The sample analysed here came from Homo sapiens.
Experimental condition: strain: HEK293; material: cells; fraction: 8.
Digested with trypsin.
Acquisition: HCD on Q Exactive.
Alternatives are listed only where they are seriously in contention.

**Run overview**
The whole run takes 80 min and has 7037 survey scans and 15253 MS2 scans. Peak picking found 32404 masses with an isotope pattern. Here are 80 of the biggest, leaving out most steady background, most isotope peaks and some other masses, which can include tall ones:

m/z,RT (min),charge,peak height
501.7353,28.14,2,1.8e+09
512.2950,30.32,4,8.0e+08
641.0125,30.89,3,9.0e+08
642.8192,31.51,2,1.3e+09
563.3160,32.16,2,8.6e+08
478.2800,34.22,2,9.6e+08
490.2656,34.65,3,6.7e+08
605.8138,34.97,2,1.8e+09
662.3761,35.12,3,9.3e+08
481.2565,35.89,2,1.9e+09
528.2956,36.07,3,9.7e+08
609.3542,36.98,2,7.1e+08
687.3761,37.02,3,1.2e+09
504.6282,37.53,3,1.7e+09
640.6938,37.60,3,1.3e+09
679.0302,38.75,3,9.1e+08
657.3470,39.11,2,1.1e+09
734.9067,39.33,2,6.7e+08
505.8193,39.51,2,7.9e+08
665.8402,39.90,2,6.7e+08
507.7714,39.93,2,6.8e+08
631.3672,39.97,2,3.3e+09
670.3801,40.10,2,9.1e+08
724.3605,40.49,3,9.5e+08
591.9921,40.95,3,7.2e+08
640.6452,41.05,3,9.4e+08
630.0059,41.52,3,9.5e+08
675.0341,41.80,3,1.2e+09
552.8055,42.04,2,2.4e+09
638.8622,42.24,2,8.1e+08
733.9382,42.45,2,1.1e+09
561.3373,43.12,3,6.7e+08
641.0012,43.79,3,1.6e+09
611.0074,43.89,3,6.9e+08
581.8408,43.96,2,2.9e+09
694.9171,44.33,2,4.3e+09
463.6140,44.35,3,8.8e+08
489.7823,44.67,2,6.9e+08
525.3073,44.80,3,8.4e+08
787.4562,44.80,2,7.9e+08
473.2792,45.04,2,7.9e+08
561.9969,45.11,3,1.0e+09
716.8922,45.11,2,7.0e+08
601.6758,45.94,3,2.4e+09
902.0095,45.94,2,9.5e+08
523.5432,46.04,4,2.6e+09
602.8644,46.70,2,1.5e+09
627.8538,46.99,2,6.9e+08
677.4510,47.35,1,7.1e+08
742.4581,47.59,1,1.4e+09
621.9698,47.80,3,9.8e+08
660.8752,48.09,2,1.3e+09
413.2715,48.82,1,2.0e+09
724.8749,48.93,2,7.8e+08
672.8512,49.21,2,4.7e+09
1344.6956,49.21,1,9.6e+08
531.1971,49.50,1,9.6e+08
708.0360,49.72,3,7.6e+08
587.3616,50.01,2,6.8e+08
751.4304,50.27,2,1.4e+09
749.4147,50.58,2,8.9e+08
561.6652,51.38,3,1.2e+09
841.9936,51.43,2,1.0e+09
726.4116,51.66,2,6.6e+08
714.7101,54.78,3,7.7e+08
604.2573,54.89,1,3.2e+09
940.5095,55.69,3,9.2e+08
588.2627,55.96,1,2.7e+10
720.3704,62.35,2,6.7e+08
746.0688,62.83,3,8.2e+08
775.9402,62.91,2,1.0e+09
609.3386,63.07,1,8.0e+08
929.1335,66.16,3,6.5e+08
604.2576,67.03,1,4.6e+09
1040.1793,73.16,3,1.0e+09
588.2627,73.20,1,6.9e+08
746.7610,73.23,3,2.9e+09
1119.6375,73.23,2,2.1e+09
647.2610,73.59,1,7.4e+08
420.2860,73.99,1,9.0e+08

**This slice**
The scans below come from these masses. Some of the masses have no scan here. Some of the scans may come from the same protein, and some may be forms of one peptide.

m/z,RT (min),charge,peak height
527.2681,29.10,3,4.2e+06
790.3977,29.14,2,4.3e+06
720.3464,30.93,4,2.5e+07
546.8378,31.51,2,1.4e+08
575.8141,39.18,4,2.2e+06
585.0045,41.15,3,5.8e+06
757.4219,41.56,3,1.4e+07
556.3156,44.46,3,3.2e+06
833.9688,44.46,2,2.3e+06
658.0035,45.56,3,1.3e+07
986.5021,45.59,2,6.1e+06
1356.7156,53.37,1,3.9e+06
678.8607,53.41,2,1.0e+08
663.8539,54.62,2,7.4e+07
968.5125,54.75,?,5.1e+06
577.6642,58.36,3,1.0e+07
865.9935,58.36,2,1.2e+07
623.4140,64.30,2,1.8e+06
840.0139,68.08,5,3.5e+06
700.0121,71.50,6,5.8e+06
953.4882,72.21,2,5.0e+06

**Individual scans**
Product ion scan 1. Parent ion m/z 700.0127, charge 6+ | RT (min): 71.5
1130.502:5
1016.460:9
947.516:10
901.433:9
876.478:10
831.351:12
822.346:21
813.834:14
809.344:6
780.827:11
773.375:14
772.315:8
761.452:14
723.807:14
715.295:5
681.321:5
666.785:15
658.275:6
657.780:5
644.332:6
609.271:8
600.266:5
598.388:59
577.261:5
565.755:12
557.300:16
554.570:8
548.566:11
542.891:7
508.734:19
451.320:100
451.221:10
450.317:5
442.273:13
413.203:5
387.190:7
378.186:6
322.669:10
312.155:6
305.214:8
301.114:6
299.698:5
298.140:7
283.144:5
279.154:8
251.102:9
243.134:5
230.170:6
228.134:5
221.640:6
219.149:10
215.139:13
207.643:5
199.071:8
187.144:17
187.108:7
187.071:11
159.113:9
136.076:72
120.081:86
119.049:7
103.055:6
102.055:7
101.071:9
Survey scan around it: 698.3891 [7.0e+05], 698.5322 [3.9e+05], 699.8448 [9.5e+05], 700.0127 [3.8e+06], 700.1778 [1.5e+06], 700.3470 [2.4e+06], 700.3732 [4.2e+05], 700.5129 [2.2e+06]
Labelled peaks:
imm(Q)	101.071
imm(E)	102.055
imm(F)	120.081
imm(Y)	136.076
internal SV-CO	159.113
internal GE	187.071
internal SV	187.108
internal TI-CO	187.144
internal TI	215.139
b1^2	221.640
internal VQ	228.134
internal IE	243.134
b2^2	279.154
y2^2	299.698
internal GEN	301.114
cleaved tag	305.214
b3^2	322.669
b4-H2O^2	378.186
b4^2	387.190
b1	442.273
b5^2	451.221
y1	451.320
b6^2	508.734
b2	557.300
b7^2	565.755
y2	598.388
b8-H2O^2	600.266
b8^2	609.271
b3	644.332
b9-H2O^2	657.780
b9-NH3^2	658.275
b9^2	666.785
b10-NH3^2	715.295
b10^2	723.807
y3	761.452
b11-NH3^2	772.315
b4	773.375
b11^2	780.827
b12-H2O^2	822.346
b12^2	831.351
y4	876.478
b5	901.433
y5	947.516
b6	1016.460
b7	1130.502
Putative peptide: [TMTpro]-HDSEQDNSDNNTIFVQGLGENVTIESVADYFK[TMTpro] selected as M+1 (0.98)
Source protein: RNA-binding protein FUS (FUS, P35637)

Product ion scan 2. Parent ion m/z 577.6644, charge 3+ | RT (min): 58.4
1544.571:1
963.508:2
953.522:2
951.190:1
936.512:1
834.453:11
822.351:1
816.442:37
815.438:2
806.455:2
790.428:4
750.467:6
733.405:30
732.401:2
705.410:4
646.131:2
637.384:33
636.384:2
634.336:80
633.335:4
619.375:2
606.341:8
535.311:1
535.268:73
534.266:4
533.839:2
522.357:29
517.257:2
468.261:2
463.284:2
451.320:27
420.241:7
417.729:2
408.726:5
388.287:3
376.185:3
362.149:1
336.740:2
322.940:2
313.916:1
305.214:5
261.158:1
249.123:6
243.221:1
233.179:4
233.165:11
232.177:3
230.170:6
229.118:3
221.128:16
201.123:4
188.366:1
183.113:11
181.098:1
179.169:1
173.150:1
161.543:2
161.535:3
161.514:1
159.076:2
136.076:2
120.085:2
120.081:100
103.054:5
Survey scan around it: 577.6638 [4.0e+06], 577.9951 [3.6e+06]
Labelled peaks:
imm(F)	120.081
internal VT-H2O	183.113
internal VT	201.123
internal TF-CO	221.128
internal ID	229.118
internal FI-CO	233.165
internal TF	249.123
internal FI	261.158
cleaved tag	305.214
internal FID	376.185
b1	420.241
y1	451.320
b2-H2O	517.257
y2	522.357
b2	535.268
a3	606.341
y3-H2O	619.375
b3	634.336
y3	637.384
a4	705.410
b4	733.405
y4	750.467
a5	806.455
b5-H2O	816.442
b5	834.453
b6-H2O	963.508
Putative peptide: [TMTpro]-DDVVTFIDAK[TMTpro] (0.99)
Source protein: THO complex subunit 3 (THOC3, Q96J01)

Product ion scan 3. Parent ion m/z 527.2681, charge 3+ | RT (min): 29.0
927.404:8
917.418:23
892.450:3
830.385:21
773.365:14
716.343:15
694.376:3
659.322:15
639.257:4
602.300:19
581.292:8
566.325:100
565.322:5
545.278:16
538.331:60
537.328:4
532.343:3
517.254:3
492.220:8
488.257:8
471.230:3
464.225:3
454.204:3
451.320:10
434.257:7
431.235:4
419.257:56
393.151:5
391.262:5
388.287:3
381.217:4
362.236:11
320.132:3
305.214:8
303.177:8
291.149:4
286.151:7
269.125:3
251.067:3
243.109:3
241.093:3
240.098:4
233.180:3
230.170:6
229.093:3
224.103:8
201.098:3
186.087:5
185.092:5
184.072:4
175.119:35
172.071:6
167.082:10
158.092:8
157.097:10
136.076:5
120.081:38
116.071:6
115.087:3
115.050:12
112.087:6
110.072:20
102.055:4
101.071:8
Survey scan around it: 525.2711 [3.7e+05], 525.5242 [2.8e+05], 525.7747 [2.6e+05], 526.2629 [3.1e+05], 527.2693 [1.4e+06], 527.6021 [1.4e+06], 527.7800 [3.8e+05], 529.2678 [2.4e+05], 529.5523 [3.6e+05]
Labelled peaks:
imm(Q)	101.071
imm(R-NH3)	112.087
internal GG	115.050
imm(F)	120.081
internal PS-CO	157.097
y1-NH3	158.092
internal PS-H2O	167.082
internal GGG	172.071
y1	175.119
internal PS	185.092
internal GQ	186.087
internal GGGG	229.093
internal GGQ	243.109
y2-NH3	286.151
y2	303.177
cleaved tag	305.214
b1	362.236
a2	391.262
b2	419.257
y3	431.235
y4-NH3	471.230
y4	488.257
a3	538.331
y5	545.278
b3	566.325
y6	602.300
y7	659.322
y8	716.343
y9	773.365
y10	830.385
y11	917.418
Putative peptide: [TMTpro]-GGFPSGGGGGGGQQR (0.99)
Source protein: RNA-binding protein FUS (FUS, P35637)

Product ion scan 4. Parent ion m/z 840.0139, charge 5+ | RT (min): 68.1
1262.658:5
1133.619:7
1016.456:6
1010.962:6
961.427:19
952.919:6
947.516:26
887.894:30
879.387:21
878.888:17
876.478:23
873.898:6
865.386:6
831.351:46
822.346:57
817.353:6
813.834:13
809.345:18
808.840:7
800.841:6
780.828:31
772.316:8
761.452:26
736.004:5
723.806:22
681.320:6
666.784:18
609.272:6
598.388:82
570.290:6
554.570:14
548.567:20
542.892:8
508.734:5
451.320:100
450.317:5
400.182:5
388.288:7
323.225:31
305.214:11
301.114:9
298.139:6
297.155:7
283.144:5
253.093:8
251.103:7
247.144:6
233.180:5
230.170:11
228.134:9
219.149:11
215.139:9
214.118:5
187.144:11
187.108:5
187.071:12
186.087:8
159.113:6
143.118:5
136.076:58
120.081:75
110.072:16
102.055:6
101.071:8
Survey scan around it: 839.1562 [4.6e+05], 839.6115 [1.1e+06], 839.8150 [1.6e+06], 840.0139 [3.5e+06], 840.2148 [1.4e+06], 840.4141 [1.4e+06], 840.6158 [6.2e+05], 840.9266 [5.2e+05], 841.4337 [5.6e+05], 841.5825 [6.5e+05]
Labelled peaks:
imm(Q)	101.071
imm(E)	102.055
imm(H)	110.072
imm(F)	120.081
imm(Y)	136.076
internal SV-CO	159.113
internal QG	186.087
internal GE	187.071
internal SV	187.108
internal TI-CO	187.144
internal NV	214.118
internal TI	215.139
internal FV-CO	219.149
internal VQ	228.134
internal FV	247.144
internal GEN	301.114
cleaved tag	305.214
internal GENV	400.182
y1	451.320
b6^2	508.734
y2	598.388
b8^2	609.272
b9^2	666.784
b10^2	723.806
y3	761.452
b11-NH3^2	772.316
b11^2	780.828
b12-H2O^2	822.346
b12^2	831.351
y4	876.478
b13-H2O^2	878.888
b13-NH3^2	879.387
b13^2	887.894
y5	947.516
b14-NH3^2	952.919
b14^2	961.427
b15^2	1010.962
b6	1016.456
y7	1133.619
y8	1262.658
Putative peptide: [TMTpro]-HDSEQDNSDNNTIFVQGLGENVTIESVADYFK[TMTpro] selected as M+2 (0.95)
Source protein: RNA-binding protein FUS (FUS, P35637)

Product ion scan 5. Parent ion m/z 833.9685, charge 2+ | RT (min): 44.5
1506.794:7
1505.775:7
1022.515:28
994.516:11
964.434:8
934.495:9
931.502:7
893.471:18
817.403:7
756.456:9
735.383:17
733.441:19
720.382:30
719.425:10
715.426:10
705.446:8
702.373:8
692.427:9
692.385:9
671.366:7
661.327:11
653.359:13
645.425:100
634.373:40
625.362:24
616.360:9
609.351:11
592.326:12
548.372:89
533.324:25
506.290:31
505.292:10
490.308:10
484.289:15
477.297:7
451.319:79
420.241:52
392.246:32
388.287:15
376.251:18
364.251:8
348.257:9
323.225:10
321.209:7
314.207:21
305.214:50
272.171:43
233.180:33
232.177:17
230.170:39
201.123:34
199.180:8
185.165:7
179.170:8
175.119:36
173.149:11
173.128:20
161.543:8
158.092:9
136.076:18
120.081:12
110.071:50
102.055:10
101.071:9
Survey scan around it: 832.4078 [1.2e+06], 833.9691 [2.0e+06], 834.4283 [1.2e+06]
Labelled peaks:
imm(E)	102.055
cleaved tag	305.214
internal ITV	314.207
a1	392.246
b1	420.241
y1	451.319
b2	533.324
y2	548.372
b3-H2O	616.360
b3	634.373
y3	645.425
a4	705.446
b4-H2O	715.426
b4	733.441
y4-H2O	756.456
b5	893.471
y5	934.495
a6	994.516
b6	1022.515
Putative peptide: [TMTpro]-DITVC[Carbamidomethyl]EPPK[TMTpro] (0.50); alternatively [TMTpro]-DLTVC[Carbamidomethyl]EPPK[TMTpro] (0.50)
Leucine and isoleucine cannot be told apart here.
Source protein: Protein LSM14 homolog B (LSM14B, Q9BX40) (or a close relative)

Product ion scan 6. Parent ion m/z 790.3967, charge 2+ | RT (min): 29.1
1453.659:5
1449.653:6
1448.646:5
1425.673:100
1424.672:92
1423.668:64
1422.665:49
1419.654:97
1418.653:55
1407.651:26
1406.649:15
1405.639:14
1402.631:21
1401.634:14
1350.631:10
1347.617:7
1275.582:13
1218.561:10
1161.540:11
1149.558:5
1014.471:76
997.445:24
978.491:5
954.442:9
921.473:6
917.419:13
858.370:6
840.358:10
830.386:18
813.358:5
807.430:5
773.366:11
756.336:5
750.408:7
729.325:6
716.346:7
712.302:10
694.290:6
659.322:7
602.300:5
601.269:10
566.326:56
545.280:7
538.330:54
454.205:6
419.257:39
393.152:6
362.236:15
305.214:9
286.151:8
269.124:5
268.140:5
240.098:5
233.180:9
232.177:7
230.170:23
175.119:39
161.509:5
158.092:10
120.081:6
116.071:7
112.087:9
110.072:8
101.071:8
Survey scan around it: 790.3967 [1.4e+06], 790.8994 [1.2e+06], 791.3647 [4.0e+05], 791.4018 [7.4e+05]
The same neutral mass as scan 3, in a different charge state and at about the same time. Shared peaks include scan 3's y1, y5, y6, y7, y8, y9, y10 and y11.
Labelled peaks:
imm(Q)	101.071
imm(R-NH3)	112.087
imm(F)	120.081
y1-NH3	158.092
y1	175.119
y2-NH3	286.151
cleaved tag	305.214
b1	362.236
b2	419.257
a3	538.330
y5	545.280
b3	566.326
y14-NH3^2	601.269
y6	602.300
y7	659.322
y8	716.346
b5	750.408
y9-NH3	756.336
y9	773.366
b6	807.430
y10-NH3	813.358
y10	830.386
y11	917.419
b8	921.473
b9	978.491
y12-NH3	997.445
y12	1014.471
b12	1149.558
y13	1161.540
y14	1218.561
Putative peptide: [TMTpro]-GGFPSGGGGGGGQQR (0.99)
Source protein: RNA-binding protein FUS (FUS, P35637)

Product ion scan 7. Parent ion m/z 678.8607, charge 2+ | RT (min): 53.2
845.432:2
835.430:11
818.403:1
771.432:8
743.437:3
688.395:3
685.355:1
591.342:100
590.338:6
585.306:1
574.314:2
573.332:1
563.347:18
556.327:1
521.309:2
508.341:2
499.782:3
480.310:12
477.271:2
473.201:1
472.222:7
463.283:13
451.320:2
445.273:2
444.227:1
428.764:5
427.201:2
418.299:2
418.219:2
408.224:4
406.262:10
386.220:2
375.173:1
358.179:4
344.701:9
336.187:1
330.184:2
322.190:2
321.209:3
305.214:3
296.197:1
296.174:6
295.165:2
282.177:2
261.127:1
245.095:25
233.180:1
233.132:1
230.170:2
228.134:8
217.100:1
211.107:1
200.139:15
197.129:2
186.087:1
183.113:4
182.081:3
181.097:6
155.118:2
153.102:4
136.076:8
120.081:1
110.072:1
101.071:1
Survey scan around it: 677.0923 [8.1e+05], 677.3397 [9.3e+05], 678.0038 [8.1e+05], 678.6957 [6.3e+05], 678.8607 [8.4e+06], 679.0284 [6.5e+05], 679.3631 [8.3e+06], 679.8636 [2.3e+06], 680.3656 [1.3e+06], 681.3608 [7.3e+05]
Labelled peaks:
imm(Q)	101.071
imm(Y)	136.076
y1	182.081
internal GQ	186.087
internal IN-CO	200.139
internal PM[Oxidation]-CO	217.100
internal IN	228.134
internal M[Oxidation]I-CO	233.132
internal PM[Oxidation]	245.095
internal M[Oxidation]I	261.127
y2	295.165
cleaved tag	305.214
internal PM[Oxidation]I	358.179
b1	406.262
b2-H2O	445.273
b2	463.283
internal PM[Oxidation]IN	472.222
a3	563.347
b3-H2O	573.332
b3-NH3	574.314
internal PM[Oxidation]INL	585.306
b3	591.342
b4	688.395
b5-CH4SO	771.432
b5-NH3	818.403
b5	835.430
Putative peptide: [TMTpro]-TGQPM[Oxidation]INLY (0.99)
Source protein: RNA-binding protein FUS (FUS, P35637)

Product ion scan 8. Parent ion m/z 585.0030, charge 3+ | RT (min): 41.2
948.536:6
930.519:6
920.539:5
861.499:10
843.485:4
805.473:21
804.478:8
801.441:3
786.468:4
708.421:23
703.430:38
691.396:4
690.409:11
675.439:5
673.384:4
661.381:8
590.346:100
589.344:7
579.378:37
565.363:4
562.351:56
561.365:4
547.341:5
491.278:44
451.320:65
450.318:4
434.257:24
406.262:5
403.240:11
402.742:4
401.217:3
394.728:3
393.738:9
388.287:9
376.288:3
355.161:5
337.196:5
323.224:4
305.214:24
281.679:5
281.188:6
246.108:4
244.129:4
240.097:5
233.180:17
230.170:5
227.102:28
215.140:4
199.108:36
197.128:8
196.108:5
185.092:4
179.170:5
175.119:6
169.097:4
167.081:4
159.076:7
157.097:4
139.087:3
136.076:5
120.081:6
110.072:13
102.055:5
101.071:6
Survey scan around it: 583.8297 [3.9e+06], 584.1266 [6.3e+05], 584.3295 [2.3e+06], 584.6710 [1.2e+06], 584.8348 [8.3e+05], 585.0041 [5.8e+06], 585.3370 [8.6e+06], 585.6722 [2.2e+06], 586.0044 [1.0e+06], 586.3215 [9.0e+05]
Labelled peaks:
imm(Q)	101.071
imm(E)	102.055
internal GV	157.097
internal TG	159.076
internal SP-H2O	167.081
internal SP	185.092
internal LT-H2O	197.128
internal PE-CO	199.108
internal LT	215.140
internal PE	227.102
internal TGS	246.108
y2-NH3^2	281.679
cleaved tag	305.214
internal PEQ	355.161
y4-NH3^2	394.728
y4^2	403.240
a1	406.262
b1	434.257
y1	451.320
b2	491.278
y2-H2O	561.365
a3	562.351
y2	579.378
b3	590.346
a4	675.439
y3-H2O	690.409
y3-NH3	691.396
b4	703.430
y3	708.421
b5-H2O	786.468
b5	804.478
y4	805.473
b6-H2O	843.485
b6	861.499
a7	920.539
b7-H2O	930.519
b7	948.536
Putative peptide: [TMTpro]-EGVLTGSPEQK[TMTpro] (0.99)
Source protein: Stalled ribosome sensor GCN1 (GCN1, Q92616)

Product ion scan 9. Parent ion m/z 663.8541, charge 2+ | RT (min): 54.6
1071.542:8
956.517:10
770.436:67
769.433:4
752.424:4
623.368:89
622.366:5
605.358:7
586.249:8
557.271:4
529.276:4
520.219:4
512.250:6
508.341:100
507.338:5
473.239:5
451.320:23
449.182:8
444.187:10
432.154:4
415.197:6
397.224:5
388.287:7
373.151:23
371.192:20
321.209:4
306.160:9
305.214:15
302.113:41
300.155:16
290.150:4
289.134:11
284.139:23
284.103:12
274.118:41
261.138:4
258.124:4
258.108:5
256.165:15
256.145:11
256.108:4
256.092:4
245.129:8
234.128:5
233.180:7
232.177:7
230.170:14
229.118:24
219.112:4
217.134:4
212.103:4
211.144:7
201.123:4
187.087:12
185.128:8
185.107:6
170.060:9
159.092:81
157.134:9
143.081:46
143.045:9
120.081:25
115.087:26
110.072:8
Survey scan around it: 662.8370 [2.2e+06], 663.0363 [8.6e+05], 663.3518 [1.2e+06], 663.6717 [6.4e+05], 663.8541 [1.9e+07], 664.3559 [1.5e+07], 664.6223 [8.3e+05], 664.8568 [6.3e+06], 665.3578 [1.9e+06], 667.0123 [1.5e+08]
Labelled peaks:
a2	115.087
imm(F)	120.081
b2	143.081
internal AI-CO	157.134
imm(W)	159.092
internal AI	185.128
internal ID-CO	201.123
internal ID	229.118
b3	256.165
internal DW-CO	274.118
internal AID	300.155
internal DW	302.113
cleaved tag	305.214
b4	371.192
internal IDW	415.197
internal DWF	449.182
y1	451.320
y2	508.341
a5	529.276
b5	557.271
y3-H2O	605.358
y3	623.368
y4-H2O	752.424
y4	770.436
y5	956.517
y6	1071.542
Putative peptide: AAIDWFDGK[TMTpro] (0.99)
Source protein: RNA-binding protein FUS (FUS, P35637) (or a close relative)

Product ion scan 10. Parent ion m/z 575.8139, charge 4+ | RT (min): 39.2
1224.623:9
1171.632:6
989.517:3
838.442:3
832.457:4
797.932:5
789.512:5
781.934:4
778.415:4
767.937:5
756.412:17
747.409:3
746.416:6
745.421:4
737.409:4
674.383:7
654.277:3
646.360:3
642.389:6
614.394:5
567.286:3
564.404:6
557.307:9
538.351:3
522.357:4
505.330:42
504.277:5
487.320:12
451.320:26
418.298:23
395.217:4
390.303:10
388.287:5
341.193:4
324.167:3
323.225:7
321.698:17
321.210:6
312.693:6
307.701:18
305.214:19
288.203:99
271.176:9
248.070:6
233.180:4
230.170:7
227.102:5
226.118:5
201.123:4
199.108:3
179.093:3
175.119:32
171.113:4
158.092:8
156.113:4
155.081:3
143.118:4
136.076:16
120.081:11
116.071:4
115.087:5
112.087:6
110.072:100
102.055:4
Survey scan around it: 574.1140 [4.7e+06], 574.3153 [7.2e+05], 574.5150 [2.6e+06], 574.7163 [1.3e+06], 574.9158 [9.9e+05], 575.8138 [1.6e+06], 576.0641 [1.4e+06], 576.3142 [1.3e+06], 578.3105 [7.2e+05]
Labelled peaks:
imm(E)	102.055
imm(H)	110.072
imm(R-NH3)	112.087
internal AV-CO	143.118
y1-NH3	158.092
internal AV	171.113
y1	175.119
internal PE-CO	199.108
internal LS	201.123
internal PE	227.102
y2-NH3	271.176
y2	288.203
cleaved tag	305.214
b3-H2O^2	312.693
b3^2	321.698
internal PSR	341.193
a1	390.303
b4^2	395.217
b1	418.298
b2-H2O	487.320
y4	504.277
b2	505.330
y5-H2O	557.307
internal PSRPE	567.286
a3	614.394
b3	642.389
y6	674.383
y7	745.421
y14-H2O^2	747.409
y14^2	756.412
b11^2	778.415
y8	832.457
y11	1171.632
Putative peptide: [TMTpro]-ISHM[Oxidation]PSRPELSAVATDLR (0.99)
Source protein: Rho-related GTP-binding protein RhoE (RND3, P61587)

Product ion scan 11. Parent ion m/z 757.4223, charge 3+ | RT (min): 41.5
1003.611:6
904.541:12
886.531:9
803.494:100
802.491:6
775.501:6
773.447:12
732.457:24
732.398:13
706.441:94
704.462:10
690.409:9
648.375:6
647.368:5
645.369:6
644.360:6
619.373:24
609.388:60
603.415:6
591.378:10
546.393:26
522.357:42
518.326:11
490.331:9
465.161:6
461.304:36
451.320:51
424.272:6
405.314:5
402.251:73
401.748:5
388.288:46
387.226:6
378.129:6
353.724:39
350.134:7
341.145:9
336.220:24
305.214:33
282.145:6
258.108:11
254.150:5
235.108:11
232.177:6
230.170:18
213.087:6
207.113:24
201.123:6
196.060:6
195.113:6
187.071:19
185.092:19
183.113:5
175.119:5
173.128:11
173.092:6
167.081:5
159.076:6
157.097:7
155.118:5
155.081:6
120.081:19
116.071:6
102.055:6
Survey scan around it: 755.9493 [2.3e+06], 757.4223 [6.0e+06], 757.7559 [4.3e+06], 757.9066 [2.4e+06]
Labelled peaks:
imm(E)	102.055
imm(F)	120.081
internal AT-H2O	155.081
internal PS-CO	157.097
internal SA	159.076
internal PS-H2O	167.081
internal AT	173.092
internal TV-CO	173.128
internal TV-H2O	183.113
internal PS	185.092
internal GE	187.071
internal PP	195.113
internal TV	201.123
internal SF-CO	207.113
internal DP	213.087
internal SF	235.108
internal GEA	258.108
internal PPS	282.145
cleaved tag	305.214
internal SFD	350.134
y4^2	353.724
internal FDD	378.129
b5^2	402.251
y1	451.320
internal SFDD	465.161
internal K[TMTpro]G	490.331
y2	522.357
b2	546.393
y3-H2O	591.378
b3	603.415
y3	609.388
internal K[TMTpro]GE	619.373
internal K[TMTpro]GEA	690.409
a4	704.462
y4	706.441
b4	732.457
a5	775.501
b5	803.494
b6-H2O	886.531
b6	904.541
b7	1003.611
Putative peptide: LK[TMTpro]GEATVSFDDPPSAK[TMTpro] (0.99)
Source protein: RNA-binding protein FUS (FUS, P35637)

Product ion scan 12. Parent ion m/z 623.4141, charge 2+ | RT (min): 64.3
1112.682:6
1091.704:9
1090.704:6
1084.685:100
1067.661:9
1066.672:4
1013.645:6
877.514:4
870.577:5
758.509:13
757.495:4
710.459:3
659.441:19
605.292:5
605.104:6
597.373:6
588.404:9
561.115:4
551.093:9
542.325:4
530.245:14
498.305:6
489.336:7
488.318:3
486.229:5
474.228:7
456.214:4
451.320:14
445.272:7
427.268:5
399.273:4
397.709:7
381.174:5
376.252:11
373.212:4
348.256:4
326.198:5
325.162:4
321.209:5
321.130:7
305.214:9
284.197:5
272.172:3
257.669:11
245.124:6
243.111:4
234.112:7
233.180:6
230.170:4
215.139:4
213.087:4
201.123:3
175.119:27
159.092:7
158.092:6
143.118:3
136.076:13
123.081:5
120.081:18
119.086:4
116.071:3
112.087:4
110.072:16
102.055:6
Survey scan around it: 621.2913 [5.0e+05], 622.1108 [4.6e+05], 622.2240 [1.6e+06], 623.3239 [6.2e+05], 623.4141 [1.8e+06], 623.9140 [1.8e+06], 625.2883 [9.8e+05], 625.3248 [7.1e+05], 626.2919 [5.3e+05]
Labelled peaks:
imm(R-NH3)	112.087
y1-NH3	158.092
y1	175.119
y2-NH3	245.124
internal LVA	284.197
cleaved tag	305.214
a1	348.256
b1	376.252
y4	488.318
b2	489.336
b3	588.404
b4	659.441
y7	757.495
b5	758.509
y8	870.577
Putative peptide: [TMTpro]-ALVAVLLSR (0.99)
Source protein: Stalled ribosome sensor GCN1 (GCN1, Q92616)

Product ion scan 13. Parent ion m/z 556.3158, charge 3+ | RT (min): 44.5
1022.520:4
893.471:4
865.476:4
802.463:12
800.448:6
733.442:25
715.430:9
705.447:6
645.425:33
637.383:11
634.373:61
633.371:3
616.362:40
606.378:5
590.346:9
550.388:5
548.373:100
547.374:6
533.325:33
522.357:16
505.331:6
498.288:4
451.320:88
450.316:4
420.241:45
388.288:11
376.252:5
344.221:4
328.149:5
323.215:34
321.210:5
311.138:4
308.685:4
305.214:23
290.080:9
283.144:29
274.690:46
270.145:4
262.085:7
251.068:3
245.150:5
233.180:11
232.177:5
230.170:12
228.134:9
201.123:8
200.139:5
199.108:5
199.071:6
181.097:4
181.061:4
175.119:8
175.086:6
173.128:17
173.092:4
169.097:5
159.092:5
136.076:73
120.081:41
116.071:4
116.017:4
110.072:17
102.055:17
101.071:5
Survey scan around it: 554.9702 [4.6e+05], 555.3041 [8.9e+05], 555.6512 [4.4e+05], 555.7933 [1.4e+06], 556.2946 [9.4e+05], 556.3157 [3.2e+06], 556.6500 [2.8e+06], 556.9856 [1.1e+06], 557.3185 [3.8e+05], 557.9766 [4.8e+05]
Labelled peaks:
imm(E)	102.055
internal TV-CO	173.128
internal TV	201.123
internal C[Carbamidomethyl]E-CO	262.085
y2^2	274.690
internal C[Carbamidomethyl]E	290.080
cleaved tag	305.214
y3^2	323.215
b1	420.241
y1	451.320
a2	505.331
b2	533.325
y2	548.373
a3	606.378
b3-H2O	616.362
b3	634.373
y3	645.425
a4	705.447
b4-H2O	715.430
b4	733.442
a5	865.476
b5	893.471
b6	1022.520
Putative peptide: [TMTpro]-DITVC[Carbamidomethyl]EPPK[TMTpro] (0.50); alternatively [TMTpro]-DLTVC[Carbamidomethyl]EPPK[TMTpro] (0.50)
Leucine and isoleucine cannot be told apart here.
Source protein: Protein LSM14 homolog B (LSM14B, Q9BX40) (or a close relative)

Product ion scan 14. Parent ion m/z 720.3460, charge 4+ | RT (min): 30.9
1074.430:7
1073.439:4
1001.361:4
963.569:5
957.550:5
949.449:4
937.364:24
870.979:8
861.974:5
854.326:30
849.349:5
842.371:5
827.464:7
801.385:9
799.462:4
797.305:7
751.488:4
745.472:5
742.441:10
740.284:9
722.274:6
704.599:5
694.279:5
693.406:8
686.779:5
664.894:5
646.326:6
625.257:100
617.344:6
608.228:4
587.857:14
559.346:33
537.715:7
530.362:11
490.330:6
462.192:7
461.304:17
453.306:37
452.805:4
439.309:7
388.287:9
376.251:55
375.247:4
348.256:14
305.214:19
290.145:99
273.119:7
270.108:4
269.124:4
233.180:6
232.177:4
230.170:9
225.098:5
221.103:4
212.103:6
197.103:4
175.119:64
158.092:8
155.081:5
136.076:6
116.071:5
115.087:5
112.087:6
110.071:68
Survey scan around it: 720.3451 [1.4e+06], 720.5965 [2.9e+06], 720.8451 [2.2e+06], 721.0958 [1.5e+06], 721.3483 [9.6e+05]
Labelled peaks:
imm(H)	110.071
imm(R-NH3)	112.087
imm(Y)	136.076
internal GP	155.081
y1-NH3	158.092
y1	175.119
internal SH-CO	197.103
internal GPG	212.103
internal SH	225.098
internal GPGG	269.124
internal PDG	270.108
y2-NH3	273.119
y2	290.145
cleaved tag	305.214
a1	348.256
b1	376.251
b3^2	453.306
y4	462.192
internal PK[TMTpro]	530.362
b5^2	559.346
b6^2	587.857
y5-NH3	608.228
y5	625.257
b8^2	664.894
b9^2	693.406
y6-H2O	722.274
y6	740.284
internal PK[TMTpro]PD	742.441
y7	797.305
internal PK[TMTpro]PDG	799.462
b13^2	827.464
y8	854.326
b14-H2O^2	861.974
b14^2	870.979
y9-CH4SO	937.364
y9	1001.361
y10-CH4SO	1074.430
Putative peptide: [TMTpro]-APK[TMTpro]PDGPGGGPGGSHM[Oxidation]GGN[Deamidated]YGDDR (0.99)
Source protein: RNA-binding protein FUS (FUS, P35637)

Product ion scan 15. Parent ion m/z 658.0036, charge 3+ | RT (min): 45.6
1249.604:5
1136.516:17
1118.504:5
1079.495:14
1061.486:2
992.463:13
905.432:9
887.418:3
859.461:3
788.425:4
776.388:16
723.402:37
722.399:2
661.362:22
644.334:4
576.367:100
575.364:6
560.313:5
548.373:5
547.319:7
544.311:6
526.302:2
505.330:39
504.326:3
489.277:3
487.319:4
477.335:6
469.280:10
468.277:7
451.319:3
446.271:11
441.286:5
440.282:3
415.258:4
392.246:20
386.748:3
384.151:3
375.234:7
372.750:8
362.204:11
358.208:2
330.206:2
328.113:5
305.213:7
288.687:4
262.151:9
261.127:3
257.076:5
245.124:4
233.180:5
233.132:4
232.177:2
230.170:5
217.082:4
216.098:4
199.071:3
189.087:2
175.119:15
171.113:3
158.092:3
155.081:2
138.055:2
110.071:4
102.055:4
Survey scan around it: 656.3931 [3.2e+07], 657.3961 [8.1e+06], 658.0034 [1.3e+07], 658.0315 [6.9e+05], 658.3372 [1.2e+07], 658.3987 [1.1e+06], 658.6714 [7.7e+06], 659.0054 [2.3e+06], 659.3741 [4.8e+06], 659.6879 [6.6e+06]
Labelled peaks:
imm(E)	102.055
y1-NH3	158.092
internal LG	171.113
y1	175.119
internal SE-CO	189.087
internal SE-H2O	199.071
internal NT	216.098
internal SE	217.082
internal M[Oxidation]L-CO	233.132
y2-NH3	245.124
internal M[Oxidation]L	261.127
y2	262.151
cleaved tag	305.213
y3-NH3	358.208
y3	375.234
b1	392.246
y4	446.271
a2	477.335
b2-H2O	487.319
b2	505.330
y5	547.319
a3	548.373
b3	576.367
y6-NH3	644.334
y6	661.362
b4	723.402
y7	776.388
y8-H2O	887.418
y8	905.432
y9	992.463
y10-H2O	1061.486
y10	1079.495
y11-H2O	1118.504
y11	1136.516
y12	1249.604
Putative peptide: [TMTpro]-SLAM[Oxidation]LGSSEDNTALSR (0.99)
Source protein: Sorting nexin-1 (SNX1, Q13596)

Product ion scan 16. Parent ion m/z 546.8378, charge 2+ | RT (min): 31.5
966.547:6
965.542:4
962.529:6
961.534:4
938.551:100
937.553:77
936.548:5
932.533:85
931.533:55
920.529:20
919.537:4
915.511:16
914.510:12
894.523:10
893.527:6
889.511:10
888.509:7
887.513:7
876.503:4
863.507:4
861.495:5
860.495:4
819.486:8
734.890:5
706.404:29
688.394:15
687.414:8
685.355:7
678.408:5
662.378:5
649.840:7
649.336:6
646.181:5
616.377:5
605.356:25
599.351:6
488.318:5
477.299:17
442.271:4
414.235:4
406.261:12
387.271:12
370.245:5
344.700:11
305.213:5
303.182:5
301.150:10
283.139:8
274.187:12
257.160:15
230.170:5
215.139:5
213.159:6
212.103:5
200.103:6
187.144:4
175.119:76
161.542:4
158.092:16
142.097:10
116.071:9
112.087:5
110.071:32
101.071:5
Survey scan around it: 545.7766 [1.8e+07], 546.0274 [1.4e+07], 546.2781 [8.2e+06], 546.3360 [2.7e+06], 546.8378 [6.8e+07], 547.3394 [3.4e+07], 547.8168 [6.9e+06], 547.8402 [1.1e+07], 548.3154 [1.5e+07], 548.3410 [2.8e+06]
Labelled peaks:
imm(Q)	101.071
imm(R-NH3)	112.087
y1-NH3	158.092
y1	175.119
y2-NH3	257.160
y2	274.187
internal AQT-H2O	283.139
internal AQT	301.150
cleaved tag	305.213
y3-NH3	370.245
y3	387.271
b1	406.261
internal AQTL	414.235
b2	477.299
y4	488.318
y5-NH3	599.351
b3	605.356
y5	616.377
a4	678.408
y6	687.414
b4-H2O	688.394
b4	706.404
b5	819.486
Putative peptide: [TMTpro]-TAQTLVR (0.99)
Source protein: Interleukin enhancer-binding factor 2 (ILF2, Q12905)

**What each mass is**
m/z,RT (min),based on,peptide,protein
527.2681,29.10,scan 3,[TMTpro]-GGFPSGGGGGGGQQR,FUS
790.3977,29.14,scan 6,[TMTpro]-GGFPSGGGGGGGQQR,FUS
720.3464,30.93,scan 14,[TMTpro]-APK[TMTpro]PDGPGGGPGGSHM[Oxidation]GGN[Deamidated]YGDDR,FUS
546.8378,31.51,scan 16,[TMTpro]-TAQTLVR,ILF2
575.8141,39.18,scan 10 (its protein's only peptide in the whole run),[TMTpro]-ISHM[Oxidation]PSRPELSAVATDLR,RND3 (rests on one peptide)
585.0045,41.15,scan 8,[TMTpro]-EGVLTGSPEQK[TMTpro],GCN1
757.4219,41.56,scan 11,LK[TMTpro]GEATVSFDDPPSAK[TMTpro],FUS
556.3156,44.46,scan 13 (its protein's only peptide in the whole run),[TMTpro]-DITVC[Carbamidomethyl]EPPK[TMTpro] (I or L uncertain),LSM14B (or a close relative) (rests on one peptide)
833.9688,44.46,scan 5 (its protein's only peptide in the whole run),[TMTpro]-DITVC[Carbamidomethyl]EPPK[TMTpro] (I or L uncertain),LSM14B (or a close relative) (rests on one peptide)
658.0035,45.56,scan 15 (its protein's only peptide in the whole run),[TMTpro]-SLAM[Oxidation]LGSSEDNTALSR,SNX1 (rests on one peptide)
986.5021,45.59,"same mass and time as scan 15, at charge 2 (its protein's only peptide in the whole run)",[TMTpro]-SLAM[Oxidation]LGSSEDNTALSR,SNX1 (rests on one peptide)
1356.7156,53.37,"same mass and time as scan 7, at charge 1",[TMTpro]-TGQPM[Oxidation]INLY,FUS
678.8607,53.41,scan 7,[TMTpro]-TGQPM[Oxidation]INLY,FUS
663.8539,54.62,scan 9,AAIDWFDGK[TMTpro],FUS (or a close relative)
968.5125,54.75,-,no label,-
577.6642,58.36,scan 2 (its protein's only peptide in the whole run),[TMTpro]-DDVVTFIDAK[TMTpro],THOC3 (rests on one peptide)
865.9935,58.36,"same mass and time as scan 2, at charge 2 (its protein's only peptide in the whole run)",[TMTpro]-DDVVTFIDAK[TMTpro],THOC3 (rests on one peptide)
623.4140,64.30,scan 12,[TMTpro]-ALVAVLLSR,GCN1
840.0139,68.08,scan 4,[TMTpro]-HDSEQDNSDNNTIFVQGLGENVTIESVADYFK[TMTpro] selected as M+2,FUS
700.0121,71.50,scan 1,[TMTpro]-HDSEQDNSDNNTIFVQGLGENVTIESVADYFK[TMTpro] selected as M+1,FUS
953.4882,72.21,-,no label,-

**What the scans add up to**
- Scans 1, 3, 4, 6, 7, 9, 11 and 14: 6 peptides of RNA-binding protein FUS (FUS, P35637). These scans cover residues 275-306, 317-325, 333-357, 408-422 and 449-472 of its 526 residues. 1 of the peptides could also come from a close relative.
- Scans 8 and 12: 2 peptides of Stalled ribosome sensor GCN1 (GCN1, Q92616). These scans cover residues 568-576 and 2270-2280 of its 2671 residues.